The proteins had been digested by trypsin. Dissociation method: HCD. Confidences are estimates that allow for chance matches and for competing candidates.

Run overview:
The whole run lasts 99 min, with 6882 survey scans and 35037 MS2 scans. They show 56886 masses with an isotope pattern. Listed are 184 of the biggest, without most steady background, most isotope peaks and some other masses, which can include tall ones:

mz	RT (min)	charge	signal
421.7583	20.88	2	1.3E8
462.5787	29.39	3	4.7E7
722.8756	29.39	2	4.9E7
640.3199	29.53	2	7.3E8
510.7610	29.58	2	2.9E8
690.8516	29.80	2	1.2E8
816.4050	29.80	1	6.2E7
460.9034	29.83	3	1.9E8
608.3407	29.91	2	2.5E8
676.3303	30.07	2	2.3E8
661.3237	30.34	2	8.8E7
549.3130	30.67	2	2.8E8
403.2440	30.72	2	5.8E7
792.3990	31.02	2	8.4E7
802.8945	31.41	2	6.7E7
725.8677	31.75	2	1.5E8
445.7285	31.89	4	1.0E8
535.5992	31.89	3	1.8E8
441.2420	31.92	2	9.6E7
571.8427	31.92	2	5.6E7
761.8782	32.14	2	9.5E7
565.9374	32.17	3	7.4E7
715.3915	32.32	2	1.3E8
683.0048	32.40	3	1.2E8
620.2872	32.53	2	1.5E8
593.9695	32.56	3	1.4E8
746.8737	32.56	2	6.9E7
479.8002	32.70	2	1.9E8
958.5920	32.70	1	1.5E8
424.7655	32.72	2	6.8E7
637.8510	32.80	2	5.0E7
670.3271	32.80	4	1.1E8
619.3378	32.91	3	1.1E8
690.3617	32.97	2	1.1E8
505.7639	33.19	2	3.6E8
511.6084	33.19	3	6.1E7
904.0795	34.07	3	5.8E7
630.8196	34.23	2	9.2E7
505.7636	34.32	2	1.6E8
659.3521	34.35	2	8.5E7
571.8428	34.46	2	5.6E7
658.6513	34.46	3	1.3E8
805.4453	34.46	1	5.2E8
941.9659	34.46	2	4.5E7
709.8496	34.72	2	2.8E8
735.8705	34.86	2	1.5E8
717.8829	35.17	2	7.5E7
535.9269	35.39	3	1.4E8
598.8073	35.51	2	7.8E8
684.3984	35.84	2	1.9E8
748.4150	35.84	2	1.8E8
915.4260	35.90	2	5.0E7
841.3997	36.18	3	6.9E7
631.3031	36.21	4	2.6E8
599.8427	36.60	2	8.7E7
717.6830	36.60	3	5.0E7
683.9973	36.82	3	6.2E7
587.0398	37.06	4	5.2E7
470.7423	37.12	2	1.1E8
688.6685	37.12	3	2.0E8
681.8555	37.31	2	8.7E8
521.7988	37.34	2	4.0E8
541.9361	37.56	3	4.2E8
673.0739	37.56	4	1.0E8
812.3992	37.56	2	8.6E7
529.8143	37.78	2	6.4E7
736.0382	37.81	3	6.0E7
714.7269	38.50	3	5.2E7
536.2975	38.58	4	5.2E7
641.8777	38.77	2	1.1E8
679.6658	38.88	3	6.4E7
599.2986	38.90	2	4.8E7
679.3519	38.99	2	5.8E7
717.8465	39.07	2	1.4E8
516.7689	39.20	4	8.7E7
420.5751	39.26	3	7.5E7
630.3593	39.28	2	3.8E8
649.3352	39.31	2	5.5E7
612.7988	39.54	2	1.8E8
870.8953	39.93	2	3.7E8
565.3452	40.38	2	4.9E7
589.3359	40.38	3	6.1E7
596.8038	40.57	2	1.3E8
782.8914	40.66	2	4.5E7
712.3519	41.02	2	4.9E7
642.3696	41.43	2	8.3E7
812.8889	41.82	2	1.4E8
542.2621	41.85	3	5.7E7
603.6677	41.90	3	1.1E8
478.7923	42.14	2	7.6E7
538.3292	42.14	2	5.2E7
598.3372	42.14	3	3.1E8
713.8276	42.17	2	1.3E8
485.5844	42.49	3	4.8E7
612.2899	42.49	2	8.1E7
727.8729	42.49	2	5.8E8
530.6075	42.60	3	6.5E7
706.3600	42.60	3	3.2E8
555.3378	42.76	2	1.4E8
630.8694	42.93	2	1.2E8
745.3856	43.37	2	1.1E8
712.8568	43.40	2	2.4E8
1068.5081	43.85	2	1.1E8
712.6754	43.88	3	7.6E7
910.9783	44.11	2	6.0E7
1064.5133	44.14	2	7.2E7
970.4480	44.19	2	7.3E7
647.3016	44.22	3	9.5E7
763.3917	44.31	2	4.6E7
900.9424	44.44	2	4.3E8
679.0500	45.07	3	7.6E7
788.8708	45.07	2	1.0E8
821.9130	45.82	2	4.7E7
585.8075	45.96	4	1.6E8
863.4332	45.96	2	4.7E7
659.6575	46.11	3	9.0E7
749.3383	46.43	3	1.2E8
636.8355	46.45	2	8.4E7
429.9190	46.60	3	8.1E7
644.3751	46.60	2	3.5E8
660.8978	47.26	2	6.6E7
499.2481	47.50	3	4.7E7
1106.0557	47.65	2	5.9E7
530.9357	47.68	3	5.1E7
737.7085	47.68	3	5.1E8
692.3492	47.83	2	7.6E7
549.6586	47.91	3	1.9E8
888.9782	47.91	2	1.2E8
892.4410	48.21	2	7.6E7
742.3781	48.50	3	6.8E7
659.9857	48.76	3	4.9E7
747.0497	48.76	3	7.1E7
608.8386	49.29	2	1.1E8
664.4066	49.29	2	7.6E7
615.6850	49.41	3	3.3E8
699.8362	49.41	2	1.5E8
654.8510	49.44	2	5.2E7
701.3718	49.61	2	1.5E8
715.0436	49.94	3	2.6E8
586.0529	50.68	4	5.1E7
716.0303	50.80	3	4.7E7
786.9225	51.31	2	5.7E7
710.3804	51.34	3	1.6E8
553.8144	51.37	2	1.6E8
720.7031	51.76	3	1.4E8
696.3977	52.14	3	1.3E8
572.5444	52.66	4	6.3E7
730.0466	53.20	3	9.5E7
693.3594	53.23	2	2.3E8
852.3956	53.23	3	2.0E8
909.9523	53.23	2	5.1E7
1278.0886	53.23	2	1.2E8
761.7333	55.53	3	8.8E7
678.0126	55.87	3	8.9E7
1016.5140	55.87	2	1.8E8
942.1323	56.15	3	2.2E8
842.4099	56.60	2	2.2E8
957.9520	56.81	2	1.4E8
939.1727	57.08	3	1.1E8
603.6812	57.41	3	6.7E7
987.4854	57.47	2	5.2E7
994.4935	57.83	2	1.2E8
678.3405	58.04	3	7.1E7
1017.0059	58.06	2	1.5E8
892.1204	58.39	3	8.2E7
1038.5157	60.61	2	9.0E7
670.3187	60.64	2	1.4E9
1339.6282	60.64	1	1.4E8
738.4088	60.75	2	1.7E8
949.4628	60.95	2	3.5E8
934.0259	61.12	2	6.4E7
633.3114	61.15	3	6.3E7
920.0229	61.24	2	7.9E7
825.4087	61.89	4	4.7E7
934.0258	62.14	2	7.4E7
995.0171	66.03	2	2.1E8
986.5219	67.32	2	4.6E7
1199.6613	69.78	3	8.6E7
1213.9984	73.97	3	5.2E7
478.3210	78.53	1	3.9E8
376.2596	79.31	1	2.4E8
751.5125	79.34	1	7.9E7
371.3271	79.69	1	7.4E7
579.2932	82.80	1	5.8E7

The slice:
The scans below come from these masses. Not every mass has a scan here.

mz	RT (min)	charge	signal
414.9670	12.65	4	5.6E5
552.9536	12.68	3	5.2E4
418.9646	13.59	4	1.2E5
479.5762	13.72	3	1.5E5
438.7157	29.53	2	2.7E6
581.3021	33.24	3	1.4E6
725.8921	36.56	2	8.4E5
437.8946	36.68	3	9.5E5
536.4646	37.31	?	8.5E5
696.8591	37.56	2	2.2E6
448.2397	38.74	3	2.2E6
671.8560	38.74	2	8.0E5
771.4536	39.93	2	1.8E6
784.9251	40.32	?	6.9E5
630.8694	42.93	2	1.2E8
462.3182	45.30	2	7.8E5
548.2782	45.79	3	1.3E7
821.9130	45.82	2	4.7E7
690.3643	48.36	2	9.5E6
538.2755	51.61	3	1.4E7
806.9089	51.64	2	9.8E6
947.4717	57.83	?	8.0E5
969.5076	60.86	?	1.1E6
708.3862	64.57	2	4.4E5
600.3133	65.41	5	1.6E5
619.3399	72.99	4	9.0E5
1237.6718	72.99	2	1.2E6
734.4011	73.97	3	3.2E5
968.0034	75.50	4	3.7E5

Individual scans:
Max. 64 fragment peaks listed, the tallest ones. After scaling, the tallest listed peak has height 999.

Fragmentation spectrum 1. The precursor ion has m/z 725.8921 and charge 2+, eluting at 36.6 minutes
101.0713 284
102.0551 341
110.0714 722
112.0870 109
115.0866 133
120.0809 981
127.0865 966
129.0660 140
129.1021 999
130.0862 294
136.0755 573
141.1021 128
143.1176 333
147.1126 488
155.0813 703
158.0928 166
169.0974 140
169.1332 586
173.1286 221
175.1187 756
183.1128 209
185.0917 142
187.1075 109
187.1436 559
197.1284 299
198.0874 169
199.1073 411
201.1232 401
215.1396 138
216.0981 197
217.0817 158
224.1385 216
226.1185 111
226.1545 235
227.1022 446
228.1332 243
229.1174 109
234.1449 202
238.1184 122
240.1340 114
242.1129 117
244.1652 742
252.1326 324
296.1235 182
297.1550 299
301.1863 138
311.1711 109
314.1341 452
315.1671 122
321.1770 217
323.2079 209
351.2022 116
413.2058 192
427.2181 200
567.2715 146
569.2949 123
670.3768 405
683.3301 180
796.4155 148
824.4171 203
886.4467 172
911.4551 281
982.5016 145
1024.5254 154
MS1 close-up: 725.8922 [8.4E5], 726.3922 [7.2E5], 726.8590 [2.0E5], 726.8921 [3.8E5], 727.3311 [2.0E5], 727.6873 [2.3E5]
Peak annotations: 147.1126 y1 | 244.1652 y2 | 670.3768 y6 | 886.4467 y8 | 215.1396 b2 | 129.1021 y1-H2O | 130.0862 y1-NH3 | 226.1545 y2-H2O | 197.1284 b2-H2O | 351.2022 b4-H2O | 187.1436 a2 | 102.0551 E immonium
Ranking:
#1 TLPGPVTDPSELPK | 0.90

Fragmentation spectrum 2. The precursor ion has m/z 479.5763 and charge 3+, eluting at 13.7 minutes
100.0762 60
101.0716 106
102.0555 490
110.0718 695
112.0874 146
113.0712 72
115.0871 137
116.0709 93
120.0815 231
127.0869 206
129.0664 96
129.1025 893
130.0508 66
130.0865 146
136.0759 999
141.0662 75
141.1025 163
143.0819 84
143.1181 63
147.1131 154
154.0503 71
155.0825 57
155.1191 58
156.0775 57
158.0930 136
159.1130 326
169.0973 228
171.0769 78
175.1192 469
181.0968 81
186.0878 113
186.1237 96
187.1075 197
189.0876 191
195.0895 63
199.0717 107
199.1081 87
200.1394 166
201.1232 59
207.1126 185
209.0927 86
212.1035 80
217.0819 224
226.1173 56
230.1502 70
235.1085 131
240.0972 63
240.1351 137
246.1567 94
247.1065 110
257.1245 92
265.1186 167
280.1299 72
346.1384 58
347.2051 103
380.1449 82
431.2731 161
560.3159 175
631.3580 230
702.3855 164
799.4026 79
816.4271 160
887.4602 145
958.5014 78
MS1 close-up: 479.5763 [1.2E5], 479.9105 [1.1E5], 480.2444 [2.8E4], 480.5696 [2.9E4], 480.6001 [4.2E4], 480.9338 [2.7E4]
Peak annotations: 175.1192 y1 | 246.1567 y2 | 431.2731 y3 | 560.3159 y4 | 631.3580 y5 | 702.3855 y6 | 816.4271 y7 | 887.4602 y8 | 958.5014 y9 | 187.1075 b2 | 158.0930 y1-NH3 | 799.4026 y7-NH3 | 169.0973 b2-H2O | 159.1130 a2 | 257.1245 int(AAN) | 380.1449 int(SEY) | 102.0555 E immonium | 112.0874 R-NH3 immonium | 136.0759 Y immonium
Ranking:
#1 VSEYAANAAEK[Carbamidomethyl]AR | 0.75

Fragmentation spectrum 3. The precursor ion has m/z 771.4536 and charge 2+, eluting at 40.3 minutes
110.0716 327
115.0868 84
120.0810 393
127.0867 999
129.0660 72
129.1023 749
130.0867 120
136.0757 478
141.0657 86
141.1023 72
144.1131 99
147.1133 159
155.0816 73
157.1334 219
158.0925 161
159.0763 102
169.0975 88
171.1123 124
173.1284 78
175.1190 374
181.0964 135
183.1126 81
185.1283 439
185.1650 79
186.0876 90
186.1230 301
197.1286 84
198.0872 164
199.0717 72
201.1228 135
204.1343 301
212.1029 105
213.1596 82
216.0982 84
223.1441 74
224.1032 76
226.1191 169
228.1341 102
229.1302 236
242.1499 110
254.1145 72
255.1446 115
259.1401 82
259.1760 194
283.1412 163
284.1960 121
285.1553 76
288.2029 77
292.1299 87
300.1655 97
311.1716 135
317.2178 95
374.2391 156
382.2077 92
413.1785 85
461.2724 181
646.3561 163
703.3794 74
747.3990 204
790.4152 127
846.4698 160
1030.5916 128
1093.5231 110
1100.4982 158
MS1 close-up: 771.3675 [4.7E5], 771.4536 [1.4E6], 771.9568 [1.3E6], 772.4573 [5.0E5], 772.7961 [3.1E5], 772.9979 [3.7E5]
Peak annotations: 147.1133 y1 | 204.1343 y2 | 317.2178 y3 | 374.2391 y4 | 461.2724 y5 | 646.3561 y8 | 747.3990 y9 | 846.4698 y10 | 1030.5916 y12 | 185.1283 b2 | 242.1499 b3 | 129.1023 y1-H2O | 130.0867 y1-NH3 | 186.1230 y2-H2O | 157.1334 a2 | 186.0876 int(GGA) | 198.0872 int(TGG-H2O) | 216.0982 int(TGG) | 228.1341 int(GIG) | 284.1960 int(VAI) | 300.1655 int(AGK[Carbamyl])
Ranking:
#1 LAGK[Carbamyl]VAIVTGGASGIGK | 0.85
#2 [Carbamyl]-LAGKVAIVTGGASGIGK | 0.05
The doubt is over which residue is modified.

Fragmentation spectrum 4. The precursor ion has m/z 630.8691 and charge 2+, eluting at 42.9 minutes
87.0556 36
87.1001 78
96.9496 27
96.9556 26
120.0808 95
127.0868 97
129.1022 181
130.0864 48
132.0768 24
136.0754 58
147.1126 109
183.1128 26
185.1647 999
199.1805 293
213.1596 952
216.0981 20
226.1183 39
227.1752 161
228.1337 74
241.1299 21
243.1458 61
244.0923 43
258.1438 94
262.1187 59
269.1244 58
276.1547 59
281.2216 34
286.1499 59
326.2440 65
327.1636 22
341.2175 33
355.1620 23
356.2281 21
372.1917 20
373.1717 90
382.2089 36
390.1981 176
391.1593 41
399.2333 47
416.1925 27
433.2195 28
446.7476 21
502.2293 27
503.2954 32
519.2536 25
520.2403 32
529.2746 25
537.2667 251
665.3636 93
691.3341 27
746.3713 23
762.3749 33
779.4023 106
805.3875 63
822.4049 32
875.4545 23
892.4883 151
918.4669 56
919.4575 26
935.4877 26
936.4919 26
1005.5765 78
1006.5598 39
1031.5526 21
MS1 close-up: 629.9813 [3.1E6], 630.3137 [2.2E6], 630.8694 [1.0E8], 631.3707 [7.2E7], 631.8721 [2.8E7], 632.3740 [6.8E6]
Peak annotations: none made
Ranking: none found

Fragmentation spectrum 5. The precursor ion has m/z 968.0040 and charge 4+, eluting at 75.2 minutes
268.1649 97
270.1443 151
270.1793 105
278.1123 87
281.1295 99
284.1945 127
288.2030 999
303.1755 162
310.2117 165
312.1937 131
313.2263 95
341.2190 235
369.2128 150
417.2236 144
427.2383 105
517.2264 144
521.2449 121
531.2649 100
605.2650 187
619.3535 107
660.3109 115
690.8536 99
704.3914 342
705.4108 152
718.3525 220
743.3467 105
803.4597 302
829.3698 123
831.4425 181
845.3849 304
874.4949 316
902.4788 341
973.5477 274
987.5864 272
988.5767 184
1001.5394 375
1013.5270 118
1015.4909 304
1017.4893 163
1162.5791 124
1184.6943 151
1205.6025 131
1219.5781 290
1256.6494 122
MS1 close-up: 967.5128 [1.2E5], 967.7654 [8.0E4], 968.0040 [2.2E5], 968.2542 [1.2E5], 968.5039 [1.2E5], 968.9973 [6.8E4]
Peak annotations: 288.2030 y2 | 704.3914 y6 | 803.4597 y7 | 874.4949 y8 | 987.5864 y9 | 605.2650 b5 | 718.3525 b6 | 831.4425 b7 | 902.4788 b8 | 1001.5394 b9 | 1256.6494 b12 | 973.5477 a9 | 268.1649 int(AVP) | 270.1793 int(GIV) | 278.1123 int(YN) | 284.1945 int(IAV) | 310.2117 int(PVI) | 369.2128 int(AVPT)
Ranking:
#1 FREGDIIAVPTGIVFWM[Oxidation]YNDQDTPVIAVSLTDIR via the M+1 peak | 0.60
#2 FREGDIIAVPTGIVFW[Oxidation]MYNDQDTPVIAVSLTDIR via the M+1 peak | 0.20
The doubt is over which residue is modified.

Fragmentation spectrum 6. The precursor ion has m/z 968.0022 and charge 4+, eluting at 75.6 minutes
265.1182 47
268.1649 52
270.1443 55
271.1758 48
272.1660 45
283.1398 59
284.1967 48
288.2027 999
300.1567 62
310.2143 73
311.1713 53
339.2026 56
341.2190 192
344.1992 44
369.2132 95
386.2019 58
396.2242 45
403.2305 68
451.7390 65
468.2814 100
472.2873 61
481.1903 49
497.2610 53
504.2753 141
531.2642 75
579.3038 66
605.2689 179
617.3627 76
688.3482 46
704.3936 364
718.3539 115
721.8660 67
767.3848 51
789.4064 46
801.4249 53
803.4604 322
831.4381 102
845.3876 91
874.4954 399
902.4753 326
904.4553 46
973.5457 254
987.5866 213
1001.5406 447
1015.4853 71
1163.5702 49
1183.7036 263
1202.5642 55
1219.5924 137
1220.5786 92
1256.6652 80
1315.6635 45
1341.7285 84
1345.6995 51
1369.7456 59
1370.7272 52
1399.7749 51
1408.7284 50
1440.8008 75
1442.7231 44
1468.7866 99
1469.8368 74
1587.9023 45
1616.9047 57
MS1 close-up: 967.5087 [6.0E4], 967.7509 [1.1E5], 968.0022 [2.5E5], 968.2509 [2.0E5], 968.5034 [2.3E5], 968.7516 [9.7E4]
Peak annotations: 288.2027 y2 | 403.2305 y3 | 504.2753 y4 | 617.3627 y5 | 704.3936 y6 | 803.4604 y7 | 874.4954 y8 | 987.5866 y9 | 1183.7036 y11 | 1399.7749 y13 | 605.2689 b5 | 718.3539 b6 | 831.4381 b7 | 902.4753 b8 | 451.7390 b8²⁺ | 1001.5406 b9 | 1256.6652 b12 | 1369.7456 b13 | 271.1758 y2-NH3 | 386.2019 y3-NH3 | 973.5457 a9 | 268.1649 int(AVP) | 284.1967 int(IAV) | 310.2143 int(PVI) | 369.2132 int(AVPT) | 468.2814 int(PTGIV) | 481.1903 int(FWM[Oxidation])
Ranking:
#1 FREGDIIAVPTGIVFWM[Oxidation]YNDQDTPVIAVSLTDIR via the M+1 peak | 0.65
#2 FREGDIIAVPTGIVFW[Oxidation]MYNDQDTPVIAVSLTDIR via the M+1 peak | 0.20
The doubt is over which residue is modified.

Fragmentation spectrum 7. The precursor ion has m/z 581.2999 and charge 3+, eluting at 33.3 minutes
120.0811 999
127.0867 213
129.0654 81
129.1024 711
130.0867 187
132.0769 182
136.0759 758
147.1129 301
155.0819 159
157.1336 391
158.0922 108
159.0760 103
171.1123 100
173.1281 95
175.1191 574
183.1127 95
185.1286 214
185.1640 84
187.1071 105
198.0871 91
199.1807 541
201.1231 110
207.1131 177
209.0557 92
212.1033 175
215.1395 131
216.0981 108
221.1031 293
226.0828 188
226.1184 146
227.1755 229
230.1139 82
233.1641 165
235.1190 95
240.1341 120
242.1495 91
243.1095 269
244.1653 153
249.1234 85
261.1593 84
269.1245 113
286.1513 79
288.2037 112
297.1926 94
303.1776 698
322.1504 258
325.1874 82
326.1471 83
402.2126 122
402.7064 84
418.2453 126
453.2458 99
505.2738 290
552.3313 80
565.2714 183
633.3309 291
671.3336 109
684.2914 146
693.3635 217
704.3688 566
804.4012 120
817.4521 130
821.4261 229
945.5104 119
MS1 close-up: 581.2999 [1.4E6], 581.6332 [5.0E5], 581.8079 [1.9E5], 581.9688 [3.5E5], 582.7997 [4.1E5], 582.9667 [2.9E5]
Peak annotations: 175.1191 y1 | 418.2453 y4 | 505.2738 y5 | 633.3309 y6 | 704.3688 y7 | 817.4521 y8 | 945.5104 y10 | 243.1095 b2 | 684.2914 b7 | 158.0922 y1-NH3 | 226.0828 b2-NH3 | 326.1471 b3-H2O | 212.1033 int(PGG) | 230.1139 int(SAA) | 242.1495 int(LGA) | 325.1874 int(PGGL) | 453.2458 int(PGGLGA)
Ranking:
#1 NQTEPGGLGAIAQSAATR | 0.99

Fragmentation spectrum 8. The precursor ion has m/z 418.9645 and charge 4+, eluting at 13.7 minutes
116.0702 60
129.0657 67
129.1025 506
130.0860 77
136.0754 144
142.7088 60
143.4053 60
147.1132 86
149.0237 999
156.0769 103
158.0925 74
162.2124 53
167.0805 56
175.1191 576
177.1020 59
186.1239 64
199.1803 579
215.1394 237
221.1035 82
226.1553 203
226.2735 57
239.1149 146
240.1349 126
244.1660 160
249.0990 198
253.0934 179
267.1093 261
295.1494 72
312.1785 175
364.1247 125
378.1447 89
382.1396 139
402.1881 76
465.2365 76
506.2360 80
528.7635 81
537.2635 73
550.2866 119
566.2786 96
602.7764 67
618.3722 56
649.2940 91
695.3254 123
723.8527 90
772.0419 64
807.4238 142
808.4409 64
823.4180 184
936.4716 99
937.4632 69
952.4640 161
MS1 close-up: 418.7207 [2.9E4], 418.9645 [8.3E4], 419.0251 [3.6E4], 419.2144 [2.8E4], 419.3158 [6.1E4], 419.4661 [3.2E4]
Peak annotations: 175.1191 y1 | 312.1785 y2 | 465.2365 y3 | 566.2786 y4 | 695.3254 y5 | 823.4180 y6 | 952.4640 y7 | 602.7764 y9²⁺ | 402.1881 y9³⁺ | 158.0925 y1-NH3 | 295.1494 y2-NH3 | 199.1803 a2 | 364.1247 int(EDH-H2O) | 382.1396 int(EDH)
Ranking:
#1 ILLEDHEKETH[Oxidation]HR | 0.75

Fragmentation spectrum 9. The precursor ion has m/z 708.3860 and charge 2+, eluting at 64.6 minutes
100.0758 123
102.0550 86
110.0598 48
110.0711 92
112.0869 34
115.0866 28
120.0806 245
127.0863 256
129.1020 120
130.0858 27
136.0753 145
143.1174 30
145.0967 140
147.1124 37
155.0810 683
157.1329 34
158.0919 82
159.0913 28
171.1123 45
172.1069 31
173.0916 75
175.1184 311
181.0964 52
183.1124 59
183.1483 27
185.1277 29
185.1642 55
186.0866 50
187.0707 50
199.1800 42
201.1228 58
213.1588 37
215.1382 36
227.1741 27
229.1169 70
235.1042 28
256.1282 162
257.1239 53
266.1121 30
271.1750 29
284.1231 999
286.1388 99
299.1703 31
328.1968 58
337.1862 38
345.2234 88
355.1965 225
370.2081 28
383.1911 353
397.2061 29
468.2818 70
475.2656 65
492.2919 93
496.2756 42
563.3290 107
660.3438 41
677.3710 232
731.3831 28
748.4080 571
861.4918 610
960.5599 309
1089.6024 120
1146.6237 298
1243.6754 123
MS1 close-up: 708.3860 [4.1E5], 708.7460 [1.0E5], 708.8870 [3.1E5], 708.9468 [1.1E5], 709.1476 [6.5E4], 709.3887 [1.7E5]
Peak annotations: 175.1184 y1 | 345.2234 y3 | 492.2919 y4 | 563.3290 y5 | 677.3710 y6 | 748.4080 y7 | 861.4918 y8 | 960.5599 y9 | 1089.6024 y10 | 1146.6237 y11 | 1243.6754 y12 | 173.0916 b2 | 158.0919 y1-NH3 | 271.1750 y2-NH3 | 328.1968 y3-NH3 | 475.2656 y4-NH3 | 660.3438 y6-NH3 | 731.3831 y7-NH3 | 155.0810 b2-H2O | 145.0967 a2 | 143.1174 int(GL-CO) | 157.1329 int(LA-CO) | 171.1123 int(GL) | 185.1277 int(LA) | 185.1642 int(VL-CO) | 186.0866 int(AN) | 187.0707 int(GE) | 201.1228 int(EV-CO) | 213.1588 int(VL) | 229.1169 int(EV) | 256.1282 int(TPG) | 257.1239 int(ANA) | 266.1121 int(PGE-H2O) | 284.1231 int(PGE) | 286.1388 int(GEV) | 299.1703 int(LAN) | 370.2081 int(LANA) | 383.1911 int(PGEV) | 496.2756 int(PGEVL) | 102.0550 E immonium | 112.0869 R-NH3 immonium | 120.0806 F immonium
Ranking:
#1 ATPGEVLANAFGLR | 0.98

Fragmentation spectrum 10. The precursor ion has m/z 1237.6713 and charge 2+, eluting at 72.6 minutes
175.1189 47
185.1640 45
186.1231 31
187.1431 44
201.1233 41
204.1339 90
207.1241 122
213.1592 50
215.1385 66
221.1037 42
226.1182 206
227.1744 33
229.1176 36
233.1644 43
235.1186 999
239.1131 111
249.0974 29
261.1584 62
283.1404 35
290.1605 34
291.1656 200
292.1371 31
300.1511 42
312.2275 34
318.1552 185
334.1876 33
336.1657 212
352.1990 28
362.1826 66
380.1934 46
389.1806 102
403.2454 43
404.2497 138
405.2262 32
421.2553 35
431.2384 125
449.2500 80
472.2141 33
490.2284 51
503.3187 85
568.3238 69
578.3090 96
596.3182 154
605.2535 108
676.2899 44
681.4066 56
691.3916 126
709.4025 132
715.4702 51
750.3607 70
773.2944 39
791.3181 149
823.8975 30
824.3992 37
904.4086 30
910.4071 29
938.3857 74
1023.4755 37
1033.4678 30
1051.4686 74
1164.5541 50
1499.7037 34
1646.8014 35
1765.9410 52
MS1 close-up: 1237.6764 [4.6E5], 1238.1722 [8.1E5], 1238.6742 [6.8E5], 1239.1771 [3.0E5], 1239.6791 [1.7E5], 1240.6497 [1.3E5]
Peak annotations: 204.1339 y2 | 291.1656 y3 | 404.2497 y4 | 503.3187 y5 | 715.4702 y7 | 1765.9410 y16 | 235.1186 b2 | 336.1657 b3 | 449.2500 b4 | 596.3182 b5 | 709.4025 b6 | 1499.7037 b13 | 750.3607 b13²⁺ | 823.8975 b14²⁺ | 186.1231 y2-H2O | 318.1552 b3-H2O | 431.2384 b4-H2O | 578.3090 b5-H2O | 691.3916 b6-H2O | 207.1241 a2 | 421.2553 a4 | 568.3238 a5 | 681.4066 a6 | 185.1640 int(LV-CO) | 187.1431 int(TL-CO) | 201.1233 int(LS) | 213.1592 int(LV) | 215.1385 int(TL) | 221.1037 int(HT-H2O) | 226.1182 int(PQ) | 227.1744 int(IL) | 233.1644 int(LF-CO) | 239.1131 int(HT) | 261.1584 int(LF) | 312.2275 int(LVV) | 334.1876 int(HTL-H2O) | 352.1990 int(HTL) | 389.1806 int(PQY) | 490.2284 int(PQYT) | 605.2535 int(PQYTD) | 676.2899 int(PQYTDA) | 824.3992 b14²⁺ 13C
Ranking:
#1 PHTLFLPQYTDADFILVVLSGK | 0.50
#2 PHTIFLPQYTDADFILVVLSGK | 0.50
The sequence fits with Ile and with Leu.

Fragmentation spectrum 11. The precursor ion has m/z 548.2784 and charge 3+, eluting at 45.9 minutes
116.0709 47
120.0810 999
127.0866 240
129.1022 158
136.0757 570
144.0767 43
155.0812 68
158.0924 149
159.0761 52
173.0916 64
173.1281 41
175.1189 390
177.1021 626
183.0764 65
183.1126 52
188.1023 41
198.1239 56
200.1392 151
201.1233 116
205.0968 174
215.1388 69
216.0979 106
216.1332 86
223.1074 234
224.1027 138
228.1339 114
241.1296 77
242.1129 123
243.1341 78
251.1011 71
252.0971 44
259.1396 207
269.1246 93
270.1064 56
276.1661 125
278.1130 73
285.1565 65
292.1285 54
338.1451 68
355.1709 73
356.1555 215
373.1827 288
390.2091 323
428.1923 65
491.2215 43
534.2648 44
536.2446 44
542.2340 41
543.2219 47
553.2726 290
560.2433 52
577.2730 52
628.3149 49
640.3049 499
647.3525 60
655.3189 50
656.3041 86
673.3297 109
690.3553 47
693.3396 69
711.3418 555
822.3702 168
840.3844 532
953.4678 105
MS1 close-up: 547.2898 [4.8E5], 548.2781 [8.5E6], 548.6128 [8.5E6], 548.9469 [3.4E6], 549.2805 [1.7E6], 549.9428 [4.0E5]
Peak annotations: 175.1189 y1 | 276.1661 y2 | 390.2091 y3 | 553.2726 y4 | 640.3049 y5 | 711.3418 y6 | 840.3844 y7 | 953.4678 y8 | 205.0968 b2 | 292.1285 b3 | 577.2730 b5 | 690.3553 b6 | 158.0924 y1-NH3 | 259.1396 y2-NH3 | 373.1827 y3-NH3 | 536.2446 y4-NH3 | 822.3702 y7-H2O | 560.2433 b5-NH3 | 673.3297 b6-NH3 | 177.1021 a2 | 159.0761 int(AS) | 188.1023 int(NT-CO) | 200.1392 int(NI-CO) | 215.1388 int(LE-CO) | 216.0979 int(NT) | 223.1074 int(SY-CO) | 228.1339 int(NI) | 243.1341 int(LE) | 251.1011 int(SY) | 278.1130 int(YN) | 120.0810 F immonium | 136.0757 Y immonium
Ranking:
#1 GFSK[Carbamyl]NILEASYNTR | 0.90

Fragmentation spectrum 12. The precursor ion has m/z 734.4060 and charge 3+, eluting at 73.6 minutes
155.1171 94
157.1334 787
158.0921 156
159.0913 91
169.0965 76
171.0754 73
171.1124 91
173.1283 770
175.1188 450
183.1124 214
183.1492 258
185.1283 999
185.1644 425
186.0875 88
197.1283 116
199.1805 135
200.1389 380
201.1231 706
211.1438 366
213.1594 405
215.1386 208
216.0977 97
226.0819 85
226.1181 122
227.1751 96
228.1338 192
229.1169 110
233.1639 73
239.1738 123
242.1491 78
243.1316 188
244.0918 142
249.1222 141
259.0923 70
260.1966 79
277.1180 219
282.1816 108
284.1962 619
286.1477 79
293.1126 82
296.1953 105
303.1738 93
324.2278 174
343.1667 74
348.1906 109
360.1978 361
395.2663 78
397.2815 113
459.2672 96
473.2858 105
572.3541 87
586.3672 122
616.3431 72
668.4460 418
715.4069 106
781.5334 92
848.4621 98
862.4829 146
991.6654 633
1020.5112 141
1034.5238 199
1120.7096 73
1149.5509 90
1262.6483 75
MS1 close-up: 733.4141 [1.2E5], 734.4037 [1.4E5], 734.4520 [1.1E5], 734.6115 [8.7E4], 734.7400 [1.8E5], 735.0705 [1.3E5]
Peak annotations: 175.1188 y1 | 303.1738 y2 | 360.1978 y3 | 473.2858 y4 | 586.3672 y5 | 715.4069 y6 | 862.4829 y7 | 1034.5238 y9 | 1262.6483 y11 | 185.1283 b2 | 284.1962 b3 | 397.2815 b4 | 158.0921 y1-NH3 | 286.1477 y2-NH3 | 157.1334 a2
Ranking:
#1 AIVIVTVNEGK[Carbamyl]GDFELLGQR | 0.85

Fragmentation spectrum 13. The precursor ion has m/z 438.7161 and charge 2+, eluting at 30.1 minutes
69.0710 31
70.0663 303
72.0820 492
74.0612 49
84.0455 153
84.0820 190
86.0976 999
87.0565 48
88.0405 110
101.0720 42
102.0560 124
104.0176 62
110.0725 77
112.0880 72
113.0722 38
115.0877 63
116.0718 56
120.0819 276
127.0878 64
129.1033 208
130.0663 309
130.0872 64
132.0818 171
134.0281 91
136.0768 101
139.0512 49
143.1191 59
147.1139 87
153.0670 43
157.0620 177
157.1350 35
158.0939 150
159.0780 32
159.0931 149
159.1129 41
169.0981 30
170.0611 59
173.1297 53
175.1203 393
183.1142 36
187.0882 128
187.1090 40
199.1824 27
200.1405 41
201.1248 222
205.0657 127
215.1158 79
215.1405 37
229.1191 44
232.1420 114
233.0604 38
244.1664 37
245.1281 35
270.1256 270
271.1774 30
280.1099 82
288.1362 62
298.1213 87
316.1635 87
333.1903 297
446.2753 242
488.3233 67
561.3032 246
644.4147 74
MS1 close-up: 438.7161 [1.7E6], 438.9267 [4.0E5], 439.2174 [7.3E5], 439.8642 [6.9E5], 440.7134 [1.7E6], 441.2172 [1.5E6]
Peak annotations: 175.1203 y1 | 333.1903 y3 | 446.2753 y4 | 561.3032 y5 | 158.0939 y1-NH3 | 245.1281 y2-NH3 | 316.1635 y3-NH3 | 298.1213 b2-H2O | 288.1362 a2 | 84.0455 E-H2O immonium | 86.0976 L/I immonium | 88.0405 D immonium | 102.0560 E immonium | 112.0880 R-NH3 immonium | 159.0931 W immonium
Ranking:
#1 WEDLASR | 0.60

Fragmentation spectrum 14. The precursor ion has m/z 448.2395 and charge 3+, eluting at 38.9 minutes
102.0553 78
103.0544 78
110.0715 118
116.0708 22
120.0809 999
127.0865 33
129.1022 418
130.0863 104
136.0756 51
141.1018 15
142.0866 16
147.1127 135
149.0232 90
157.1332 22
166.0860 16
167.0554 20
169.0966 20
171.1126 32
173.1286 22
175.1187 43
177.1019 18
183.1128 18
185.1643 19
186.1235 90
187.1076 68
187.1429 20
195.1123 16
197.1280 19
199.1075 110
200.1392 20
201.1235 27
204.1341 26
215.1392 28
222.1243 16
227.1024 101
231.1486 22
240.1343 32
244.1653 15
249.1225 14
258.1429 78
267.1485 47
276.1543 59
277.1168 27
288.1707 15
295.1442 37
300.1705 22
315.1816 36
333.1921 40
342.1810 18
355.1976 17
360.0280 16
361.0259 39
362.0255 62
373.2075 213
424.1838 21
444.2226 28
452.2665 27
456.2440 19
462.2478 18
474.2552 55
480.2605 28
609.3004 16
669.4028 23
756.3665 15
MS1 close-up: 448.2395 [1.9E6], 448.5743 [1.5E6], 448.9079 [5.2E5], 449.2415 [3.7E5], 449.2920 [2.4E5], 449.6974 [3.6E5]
Peak annotations: 147.1127 y1 | 276.1543 y2 | 373.2075 y3 | 187.1076 y3²⁺ | 474.2552 y4 | 333.1921 b3 | 480.2605 b4 | 756.3665 b6 | 129.1022 y1-H2O | 130.0863 y1-NH3 | 258.1429 y2-H2O | 355.1976 y3-H2O | 456.2440 y4-H2O | 315.1816 b3-H2O | 462.2478 b4-H2O | 177.1019 a2 | 452.2665 a4 | 171.1126 int(TP-CO) | 186.1235 int(GK) | 187.1429 int(IT-CO) | 197.1280 int(IT-H2O) | 199.1075 int(TP) | 215.1392 int(IT) | 227.1024 int(PE) | 249.1225 int(FE-CO) | 267.1485 int(FF-CO) | 277.1168 int(FE) | 295.1442 int(FF) | 424.1838 int(FFE) | 102.0553 E immonium | 120.0809 F immonium
Ranking:
#1 FGKFFEITPEK | 0.99

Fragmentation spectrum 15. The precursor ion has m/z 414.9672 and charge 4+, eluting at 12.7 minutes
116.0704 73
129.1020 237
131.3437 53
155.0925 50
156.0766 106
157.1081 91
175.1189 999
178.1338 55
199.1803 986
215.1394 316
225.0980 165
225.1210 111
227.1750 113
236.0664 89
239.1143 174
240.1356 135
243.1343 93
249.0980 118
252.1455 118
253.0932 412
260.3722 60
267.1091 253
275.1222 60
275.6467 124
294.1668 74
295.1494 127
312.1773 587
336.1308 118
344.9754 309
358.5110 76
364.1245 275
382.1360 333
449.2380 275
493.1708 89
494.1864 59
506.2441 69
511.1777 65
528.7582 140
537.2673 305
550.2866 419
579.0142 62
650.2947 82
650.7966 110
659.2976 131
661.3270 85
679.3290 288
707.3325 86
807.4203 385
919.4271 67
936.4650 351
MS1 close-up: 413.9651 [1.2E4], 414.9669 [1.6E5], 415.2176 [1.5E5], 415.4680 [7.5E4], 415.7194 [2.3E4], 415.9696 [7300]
Peak annotations: 175.1189 y1 | 312.1773 y2 | 449.2380 y3 | 225.1210 y3²⁺ | 550.2866 y4 | 275.6467 y4²⁺ | 679.3290 y5 | 807.4203 y6 | 936.4650 y7 | 537.2673 y8²⁺ | 358.5110 y8³⁺ | 659.2976 y10²⁺ | 227.1750 b2 | 157.1081 y1-H2O | 294.1668 y2-H2O | 295.1494 y2-NH3 | 661.3270 y5-H2O | 919.4271 y7-NH3 | 528.7582 y8-NH3²⁺ | 650.2947 y10-H2O²⁺ | 650.7966 y10-NH3²⁺ | 707.3325 y11-NH3²⁺ | 199.1803 a2 | 215.1394 int(LE-CO) | 225.0980 int(DH-CO) | 239.1143 int(TH) | 243.1343 int(LE) | 249.0980 int(HE-H2O) | 253.0932 int(DH) | 267.1091 int(HE) | 364.1245 int(EDH-H2O) | 382.1360 int(EDH) | 511.1777 int(EDHE)
Ranking:
#1 ILLEDHEKETHHR | 0.99

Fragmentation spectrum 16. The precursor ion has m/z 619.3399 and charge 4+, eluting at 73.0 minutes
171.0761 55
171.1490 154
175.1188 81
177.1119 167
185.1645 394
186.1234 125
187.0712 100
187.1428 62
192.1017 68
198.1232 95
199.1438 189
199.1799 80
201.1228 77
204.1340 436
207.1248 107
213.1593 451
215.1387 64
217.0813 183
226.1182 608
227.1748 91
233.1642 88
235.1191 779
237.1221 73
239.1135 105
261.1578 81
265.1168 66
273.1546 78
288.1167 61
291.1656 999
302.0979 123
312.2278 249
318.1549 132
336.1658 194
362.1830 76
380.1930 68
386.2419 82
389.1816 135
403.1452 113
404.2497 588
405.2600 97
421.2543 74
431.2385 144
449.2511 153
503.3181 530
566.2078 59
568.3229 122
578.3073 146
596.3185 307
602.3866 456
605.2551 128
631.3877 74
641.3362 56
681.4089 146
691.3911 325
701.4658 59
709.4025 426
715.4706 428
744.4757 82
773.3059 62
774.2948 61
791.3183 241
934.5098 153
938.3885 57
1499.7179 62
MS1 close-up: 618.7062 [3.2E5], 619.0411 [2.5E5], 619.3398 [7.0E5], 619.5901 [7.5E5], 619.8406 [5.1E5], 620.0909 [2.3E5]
Peak annotations: 204.1340 y2 | 291.1656 y3 | 404.2497 y4 | 503.3181 y5 | 602.3866 y6 | 715.4706 y7 | 235.1191 b2 | 336.1658 b3 | 449.2511 b4 | 596.3185 b5 | 709.4025 b6 | 934.5098 b8 | 1499.7179 b13 | 186.1234 y2-H2O | 273.1546 y3-H2O | 386.2419 y4-H2O | 318.1549 b3-H2O | 431.2385 b4-H2O | 578.3073 b5-H2O | 691.3911 b6-H2O | 207.1248 a2 | 421.2543 a4 | 568.3229 a5 | 681.4089 a6 | 171.1490 int(VV-CO) | 185.1645 int(LV-CO) | 187.0712 int(DA) | 187.1428 int(TL-CO) | 198.1232 int(PQ-CO) | 199.1438 int(VV) | 199.1799 int(IL-CO) | 201.1228 int(LS) | 213.1593 int(LV) | 215.1387 int(TL) | 217.0813 int(TD) | 226.1182 int(PQ) | 227.1748 int(IL) | 233.1642 int(LF-CO) | 237.1221 int(YT-CO) | 239.1135 int(HT) | 261.1578 int(LF) | 265.1168 int(YT) | 288.1167 int(TDA) | 302.0979 int(DAD) | 312.2278 int(LVV) | 389.1816 int(PQY) | 403.1452 int(TDAD) | 605.2551 int(PQYTD)
Ranking:
#1 PHTLFLPQYTDADFILVVLSGK | 0.50
#2 PHTIFLPQYTDADFILVVLSGK | 0.50
The sequence fits with Ile and with Leu.

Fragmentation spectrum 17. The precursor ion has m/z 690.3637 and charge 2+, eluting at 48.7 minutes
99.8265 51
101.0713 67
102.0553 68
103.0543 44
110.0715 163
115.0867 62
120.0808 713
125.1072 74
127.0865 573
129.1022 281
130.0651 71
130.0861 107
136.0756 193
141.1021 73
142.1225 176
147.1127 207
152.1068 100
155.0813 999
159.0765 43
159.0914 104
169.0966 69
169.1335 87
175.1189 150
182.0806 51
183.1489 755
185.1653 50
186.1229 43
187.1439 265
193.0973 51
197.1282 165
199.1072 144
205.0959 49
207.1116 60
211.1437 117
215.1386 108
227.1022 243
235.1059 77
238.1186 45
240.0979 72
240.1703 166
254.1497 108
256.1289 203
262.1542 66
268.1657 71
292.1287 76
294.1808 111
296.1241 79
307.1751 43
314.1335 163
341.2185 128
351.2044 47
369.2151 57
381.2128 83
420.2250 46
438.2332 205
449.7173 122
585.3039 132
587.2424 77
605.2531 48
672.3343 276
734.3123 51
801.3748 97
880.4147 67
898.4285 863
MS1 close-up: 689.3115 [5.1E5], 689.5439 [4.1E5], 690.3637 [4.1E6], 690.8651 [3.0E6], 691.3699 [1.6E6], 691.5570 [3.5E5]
Peak annotations: 147.1127 y1 | 294.1808 y2 | 381.2128 y3 | 438.2332 y4 | 585.3039 y5 | 672.3343 y6 | 801.3748 y7 | 898.4285 y8 | 449.7173 y8²⁺ | 215.1386 b2 | 369.2151 b4 | 129.1022 y1-H2O | 130.0861 y1-NH3 | 420.2250 y4-H2O | 880.4147 y8-H2O | 197.1282 b2-H2O | 254.1497 b3-H2O | 351.2044 b4-H2O | 187.1439 a2 | 341.2185 a4 | 238.1186 int(TGP-H2O) | 256.1289 int(TGP) | 268.1657 int(GPI) | 292.1287 int(SFG) | 296.1241 int(PES-H2O) | 314.1335 int(PES) | 605.2531 int(PESFGS) | 102.0553 E immonium | 120.0808 F immonium
Ranking:
#1 LTGPIPESFGSFK | 0.99

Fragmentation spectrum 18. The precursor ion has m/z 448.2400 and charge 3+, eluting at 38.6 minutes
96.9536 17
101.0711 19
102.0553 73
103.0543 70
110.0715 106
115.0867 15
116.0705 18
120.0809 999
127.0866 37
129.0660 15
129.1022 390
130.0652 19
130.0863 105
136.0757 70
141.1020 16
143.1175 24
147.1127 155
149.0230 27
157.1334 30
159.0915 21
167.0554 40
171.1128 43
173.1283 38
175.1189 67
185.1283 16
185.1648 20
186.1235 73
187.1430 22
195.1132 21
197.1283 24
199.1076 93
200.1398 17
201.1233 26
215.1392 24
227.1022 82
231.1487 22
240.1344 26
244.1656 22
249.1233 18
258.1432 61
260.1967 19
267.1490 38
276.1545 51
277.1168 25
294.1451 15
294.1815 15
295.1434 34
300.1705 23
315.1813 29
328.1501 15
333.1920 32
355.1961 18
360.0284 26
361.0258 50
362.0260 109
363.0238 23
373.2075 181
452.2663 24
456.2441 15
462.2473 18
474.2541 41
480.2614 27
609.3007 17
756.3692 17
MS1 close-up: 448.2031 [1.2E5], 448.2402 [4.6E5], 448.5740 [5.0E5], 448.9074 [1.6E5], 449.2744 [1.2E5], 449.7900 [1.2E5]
The same precursor as scan 14 and at about the same time. The peaks in common include that scan's b3, b4, b6, y1, y2, y3 and y4.
Peak annotations: 147.1127 y1 | 276.1545 y2 | 373.2075 y3 | 474.2541 y4 | 333.1920 b3 | 480.2614 b4 | 756.3692 b6 | 129.1022 y1-H2O | 130.0863 y1-NH3 | 258.1432 y2-H2O | 355.1961 y3-H2O | 456.2441 y4-H2O | 315.1813 b3-H2O | 462.2473 b4-H2O | 452.2663 a4 | 171.1128 int(TP-CO) | 186.1235 int(GK) | 187.1430 int(IT-CO) | 197.1283 int(IT-H2O) | 199.1076 int(TP) | 215.1392 int(IT) | 227.1022 int(PE) | 249.1233 int(FE-CO) | 267.1490 int(FF-CO) | 277.1168 int(FE) | 295.1434 int(FF) | 328.1501 int(TPE) | 102.0553 E immonium | 120.0809 F immonium
Ranking:
#1 FGKFFEITPEK | 0.99

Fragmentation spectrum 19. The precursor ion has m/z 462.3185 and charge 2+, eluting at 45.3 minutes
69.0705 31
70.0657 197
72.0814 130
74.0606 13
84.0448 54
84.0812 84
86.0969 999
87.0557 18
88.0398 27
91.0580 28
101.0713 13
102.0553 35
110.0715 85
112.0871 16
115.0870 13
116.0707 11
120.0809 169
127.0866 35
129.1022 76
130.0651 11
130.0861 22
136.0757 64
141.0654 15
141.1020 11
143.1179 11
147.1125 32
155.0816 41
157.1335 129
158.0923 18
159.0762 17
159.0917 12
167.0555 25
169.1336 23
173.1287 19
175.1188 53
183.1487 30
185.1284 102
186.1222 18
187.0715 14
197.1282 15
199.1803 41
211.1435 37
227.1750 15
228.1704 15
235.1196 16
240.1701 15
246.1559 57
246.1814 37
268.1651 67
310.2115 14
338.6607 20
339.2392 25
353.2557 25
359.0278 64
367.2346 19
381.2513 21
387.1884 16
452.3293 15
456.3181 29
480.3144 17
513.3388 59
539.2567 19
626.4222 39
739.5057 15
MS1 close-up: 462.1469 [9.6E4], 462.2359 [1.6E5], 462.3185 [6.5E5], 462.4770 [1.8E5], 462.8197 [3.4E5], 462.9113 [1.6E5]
Peak annotations: 147.1125 y1 | 246.1814 y2 | 456.3181 y4 | 513.3388 y5 | 626.4222 y6 | 739.5057 y7 | 185.1284 b2 | 129.1022 y1-H2O | 130.0861 y1-NH3 | 228.1704 y2-H2O | 157.1335 a2 | 127.0866 int(GP-CO) | 155.0816 int(GP) | 183.1487 int(PL-CO) | 199.1803 int(IL-CO) | 211.1435 int(PL) | 227.1750 int(IL) | 268.1651 int(LGP) | 310.2115 int(PLV) | 367.2346 int(GPLV) | 381.2513 int(ILGP) | 70.0657 P immonium | 72.0814 V immonium | 84.0812 K-NH3 immonium | 86.0969 L/I immonium
Ranking:
#1 LAILGPLVK | 0.99

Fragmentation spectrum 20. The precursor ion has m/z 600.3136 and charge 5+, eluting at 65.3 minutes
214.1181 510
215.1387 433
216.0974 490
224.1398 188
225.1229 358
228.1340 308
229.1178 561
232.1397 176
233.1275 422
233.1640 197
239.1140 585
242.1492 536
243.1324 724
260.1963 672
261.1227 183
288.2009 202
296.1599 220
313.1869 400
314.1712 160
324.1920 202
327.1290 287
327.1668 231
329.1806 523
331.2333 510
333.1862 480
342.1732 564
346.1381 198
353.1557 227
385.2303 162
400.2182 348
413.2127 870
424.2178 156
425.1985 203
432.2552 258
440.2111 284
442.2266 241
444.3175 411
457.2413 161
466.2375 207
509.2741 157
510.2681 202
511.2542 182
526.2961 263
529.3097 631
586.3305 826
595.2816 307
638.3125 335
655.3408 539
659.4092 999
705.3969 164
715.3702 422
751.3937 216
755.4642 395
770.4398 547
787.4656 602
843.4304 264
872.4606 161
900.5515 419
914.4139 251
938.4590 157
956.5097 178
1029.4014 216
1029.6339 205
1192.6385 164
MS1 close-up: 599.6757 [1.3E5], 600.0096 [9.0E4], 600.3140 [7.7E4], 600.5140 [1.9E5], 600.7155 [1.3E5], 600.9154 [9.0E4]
Peak annotations: 232.1397 y2 | 333.1862 y3 | 432.2552 y4 | 529.3097 y5 | 586.3305 y6 | 715.3702 y7 | 843.4304 y8 | 956.5097 y9 | 1192.6385 y11 | 751.3937 y14²⁺ | 229.1178 b2 | 413.2127 y8-H2O²⁺ | 324.1920 b3-H2O | 242.1492 int(AAV) | 313.1869 int(AAVA)
Ranking:
#1 IDLAC[Carbamidomethyl]HIDGFIAAVAHTHVLQEGPVTGR | 0.90
Probable co-eluting peptide: NVQALEIELQSQLALK (3+), giving 214.1181 b2 | 260.1963 y2 | 331.2333 y3 | 342.1732 b3 | 444.3175 y4 | 526.2961 b5 | 655.3408 b6 | 659.4092 y6 | 787.4656 y7 | 900.5515 y8

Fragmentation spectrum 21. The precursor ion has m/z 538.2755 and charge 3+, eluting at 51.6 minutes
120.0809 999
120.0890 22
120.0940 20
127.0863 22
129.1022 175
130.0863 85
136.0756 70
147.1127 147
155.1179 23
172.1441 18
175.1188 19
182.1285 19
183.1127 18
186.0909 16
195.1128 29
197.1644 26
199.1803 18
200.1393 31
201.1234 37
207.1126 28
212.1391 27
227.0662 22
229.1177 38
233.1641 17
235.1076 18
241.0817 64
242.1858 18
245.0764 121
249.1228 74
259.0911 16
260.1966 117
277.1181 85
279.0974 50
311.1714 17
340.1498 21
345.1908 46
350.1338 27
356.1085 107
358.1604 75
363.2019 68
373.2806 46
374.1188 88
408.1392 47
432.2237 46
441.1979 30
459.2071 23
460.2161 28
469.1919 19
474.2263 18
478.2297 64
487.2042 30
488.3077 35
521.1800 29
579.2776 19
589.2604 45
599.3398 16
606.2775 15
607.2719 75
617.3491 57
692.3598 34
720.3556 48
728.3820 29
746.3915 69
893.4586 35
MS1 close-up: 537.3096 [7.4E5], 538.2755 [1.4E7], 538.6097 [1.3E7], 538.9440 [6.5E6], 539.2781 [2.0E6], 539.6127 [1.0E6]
Peak annotations: 147.1127 y1 | 260.1966 y2 | 373.2806 y3 | 488.3077 y4 | 617.3491 y5 | 746.3915 y6 | 893.4586 y7 | 200.1393 b2 | 363.2019 b3 | 478.2297 b4 | 607.2719 b5 | 720.3556 b6 | 129.1022 y1-H2O | 130.0863 y1-NH3 | 242.1858 y2-H2O | 599.3398 y5-H2O | 728.3820 y6-H2O | 182.1285 b2-H2O | 183.1127 b2-NH3 | 345.1908 b3-H2O | 460.2161 b4-H2O | 589.2604 b5-H2O | 172.1441 a2 | 579.2776 a5 | 692.3598 a6 | 201.1234 int(DL-CO) | 207.1126 int(AY-CO) | 227.0662 int(DE-H2O) | 229.1177 int(DL) | 235.1076 int(AY) | 241.0817 int(EE-H2O) | 245.0764 int(DE) | 249.1228 int(FE-CO) | 259.0911 int(EE) | 277.1181 int(FE) | 279.0974 int(YD) | 340.1498 int(DEL-H2O) | 350.1338 int(AYD) | 356.1085 int(EED-H2O) | 358.1604 int(DEL) | 374.1188 int(EED) | 408.1392 int(YDE) | 487.2042 int(EEDL) | 120.0809 F immonium | 136.0756 Y immonium
Ranking:
#1 KAYDELFEEDLLK | 0.99

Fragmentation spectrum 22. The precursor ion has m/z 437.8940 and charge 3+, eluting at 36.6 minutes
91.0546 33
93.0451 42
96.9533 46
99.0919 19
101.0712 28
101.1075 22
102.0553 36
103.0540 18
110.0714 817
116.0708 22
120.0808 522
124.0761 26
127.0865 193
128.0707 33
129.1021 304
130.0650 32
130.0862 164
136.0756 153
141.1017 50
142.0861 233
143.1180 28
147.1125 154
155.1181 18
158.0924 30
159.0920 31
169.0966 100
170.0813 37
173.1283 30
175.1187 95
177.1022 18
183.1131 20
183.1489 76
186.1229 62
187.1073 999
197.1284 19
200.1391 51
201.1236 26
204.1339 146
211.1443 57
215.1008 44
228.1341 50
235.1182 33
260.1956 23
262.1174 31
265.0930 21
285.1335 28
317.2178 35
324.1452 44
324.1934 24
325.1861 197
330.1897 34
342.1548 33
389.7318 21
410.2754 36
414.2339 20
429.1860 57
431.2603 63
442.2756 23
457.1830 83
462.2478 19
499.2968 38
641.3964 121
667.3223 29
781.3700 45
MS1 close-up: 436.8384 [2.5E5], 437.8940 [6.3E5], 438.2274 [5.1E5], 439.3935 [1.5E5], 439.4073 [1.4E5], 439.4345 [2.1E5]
Peak annotations: 147.1125 y1 | 204.1339 y2 | 317.2178 y3 | 431.2603 y4 | 641.3964 y6 | 389.7318 y7²⁺ | 215.1008 b2 | 129.1021 y1-H2O | 130.0862 y1-NH3 | 186.1229 y2-H2O | 414.2339 y4-NH3 | 187.1073 a2 | 183.1489 int(PL-CO) | 200.1391 int(LN-CO) | 211.1443 int(PL) | 228.1341 int(LN) | 235.1182 int(HP) | 285.1335 int(FH) | 325.1861 int(PLN) | 342.1548 int(GFH) | 457.1830 int(DGFH) | 462.2478 int(HPLN) | 101.1075 K immonium | 110.0714 H immonium | 120.0808 F immonium
Ranking:
#1 DVDGFHPLNIGK | 0.99

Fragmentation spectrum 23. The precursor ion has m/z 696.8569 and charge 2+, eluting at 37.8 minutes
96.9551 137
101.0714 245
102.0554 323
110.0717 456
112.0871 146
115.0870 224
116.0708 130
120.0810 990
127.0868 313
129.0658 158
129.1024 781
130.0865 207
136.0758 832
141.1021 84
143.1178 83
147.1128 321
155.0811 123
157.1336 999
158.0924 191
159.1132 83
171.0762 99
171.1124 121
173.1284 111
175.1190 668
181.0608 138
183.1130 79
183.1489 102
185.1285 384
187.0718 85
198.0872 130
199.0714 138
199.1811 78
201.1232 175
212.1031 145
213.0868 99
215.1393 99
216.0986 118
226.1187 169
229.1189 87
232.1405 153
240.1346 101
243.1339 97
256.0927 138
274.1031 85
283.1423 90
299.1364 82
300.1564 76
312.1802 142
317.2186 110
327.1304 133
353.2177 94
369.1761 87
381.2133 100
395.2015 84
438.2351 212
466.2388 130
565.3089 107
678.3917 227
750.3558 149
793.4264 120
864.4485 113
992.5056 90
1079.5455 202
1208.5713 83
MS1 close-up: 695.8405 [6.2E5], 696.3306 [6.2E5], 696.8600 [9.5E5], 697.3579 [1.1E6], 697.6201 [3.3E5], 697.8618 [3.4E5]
Peak annotations: 175.1190 y1 | 232.1405 y2 | 395.2015 y3 | 466.2388 y4 | 565.3089 y5 | 678.3917 y6 | 793.4264 y7 | 864.4485 y8 | 992.5056 y10 | 1079.5455 y11 | 1208.5713 y12 | 185.1285 b2 | 158.0924 y1-NH3 | 157.1336 a2 | 198.0872 int(SGA-H2O) | 216.0986 int(SGA) | 256.0927 int(ESG-H2O) | 274.1031 int(ESG) | 300.1564 int(ADL) | 102.0554 E immonium | 112.0871 R-NH3 immonium | 136.0758 Y immonium
Ranking:
#1 AIESGAADLVAYGR | 0.99

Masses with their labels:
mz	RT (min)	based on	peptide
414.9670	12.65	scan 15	ILLEDHEKETHHR
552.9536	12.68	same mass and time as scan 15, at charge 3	ILLEDHEKETHHR
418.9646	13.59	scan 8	ILLEDHEKETH[Oxidation]HR (uncertain)
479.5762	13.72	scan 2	VSEYAANAAEK[Carbamidomethyl]AR (uncertain)
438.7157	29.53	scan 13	WEDLASR (uncertain)
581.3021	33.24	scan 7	NQTEPGGLGAIAQSAATR
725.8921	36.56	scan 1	TLPGPVTDPSELPK
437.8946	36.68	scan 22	DVDGFHPLNIGK
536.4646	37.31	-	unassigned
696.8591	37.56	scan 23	AIESGAADLVAYGR
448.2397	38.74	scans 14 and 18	FGKFFEITPEK
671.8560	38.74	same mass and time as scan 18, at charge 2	FGKFFEITPEK
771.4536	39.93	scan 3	LAGK[Carbamyl]VAIVTGGASGIGK (site uncertain)
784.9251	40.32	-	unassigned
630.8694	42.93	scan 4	unassigned
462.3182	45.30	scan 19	LAILGPLVK
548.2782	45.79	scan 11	GFSK[Carbamyl]NILEASYNTR
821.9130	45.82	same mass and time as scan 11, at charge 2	GFSK[Carbamyl]NILEASYNTR
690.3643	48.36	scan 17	LTGPIPESFGSFK
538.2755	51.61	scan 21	KAYDELFEEDLLK
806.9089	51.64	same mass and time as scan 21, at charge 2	KAYDELFEEDLLK
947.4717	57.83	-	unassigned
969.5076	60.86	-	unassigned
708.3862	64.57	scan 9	ATPGEVLANAFGLR
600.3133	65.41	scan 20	IDLAC[Carbamidomethyl]HIDGFIAAVAHTHVLQEGPVTGR
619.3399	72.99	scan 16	PHTLFLPQYTDADFILVVLSGK (I or L uncertain)
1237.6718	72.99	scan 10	PHTLFLPQYTDADFILVVLSGK (I or L uncertain)
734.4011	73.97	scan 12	AIVIVTVNEGK[Carbamyl]GDFELLGQR
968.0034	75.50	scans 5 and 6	FREGDIIAVPTGIVFWM[Oxidation]YNDQDTPVIAVSLTDIR via the M+1 peak (site uncertain)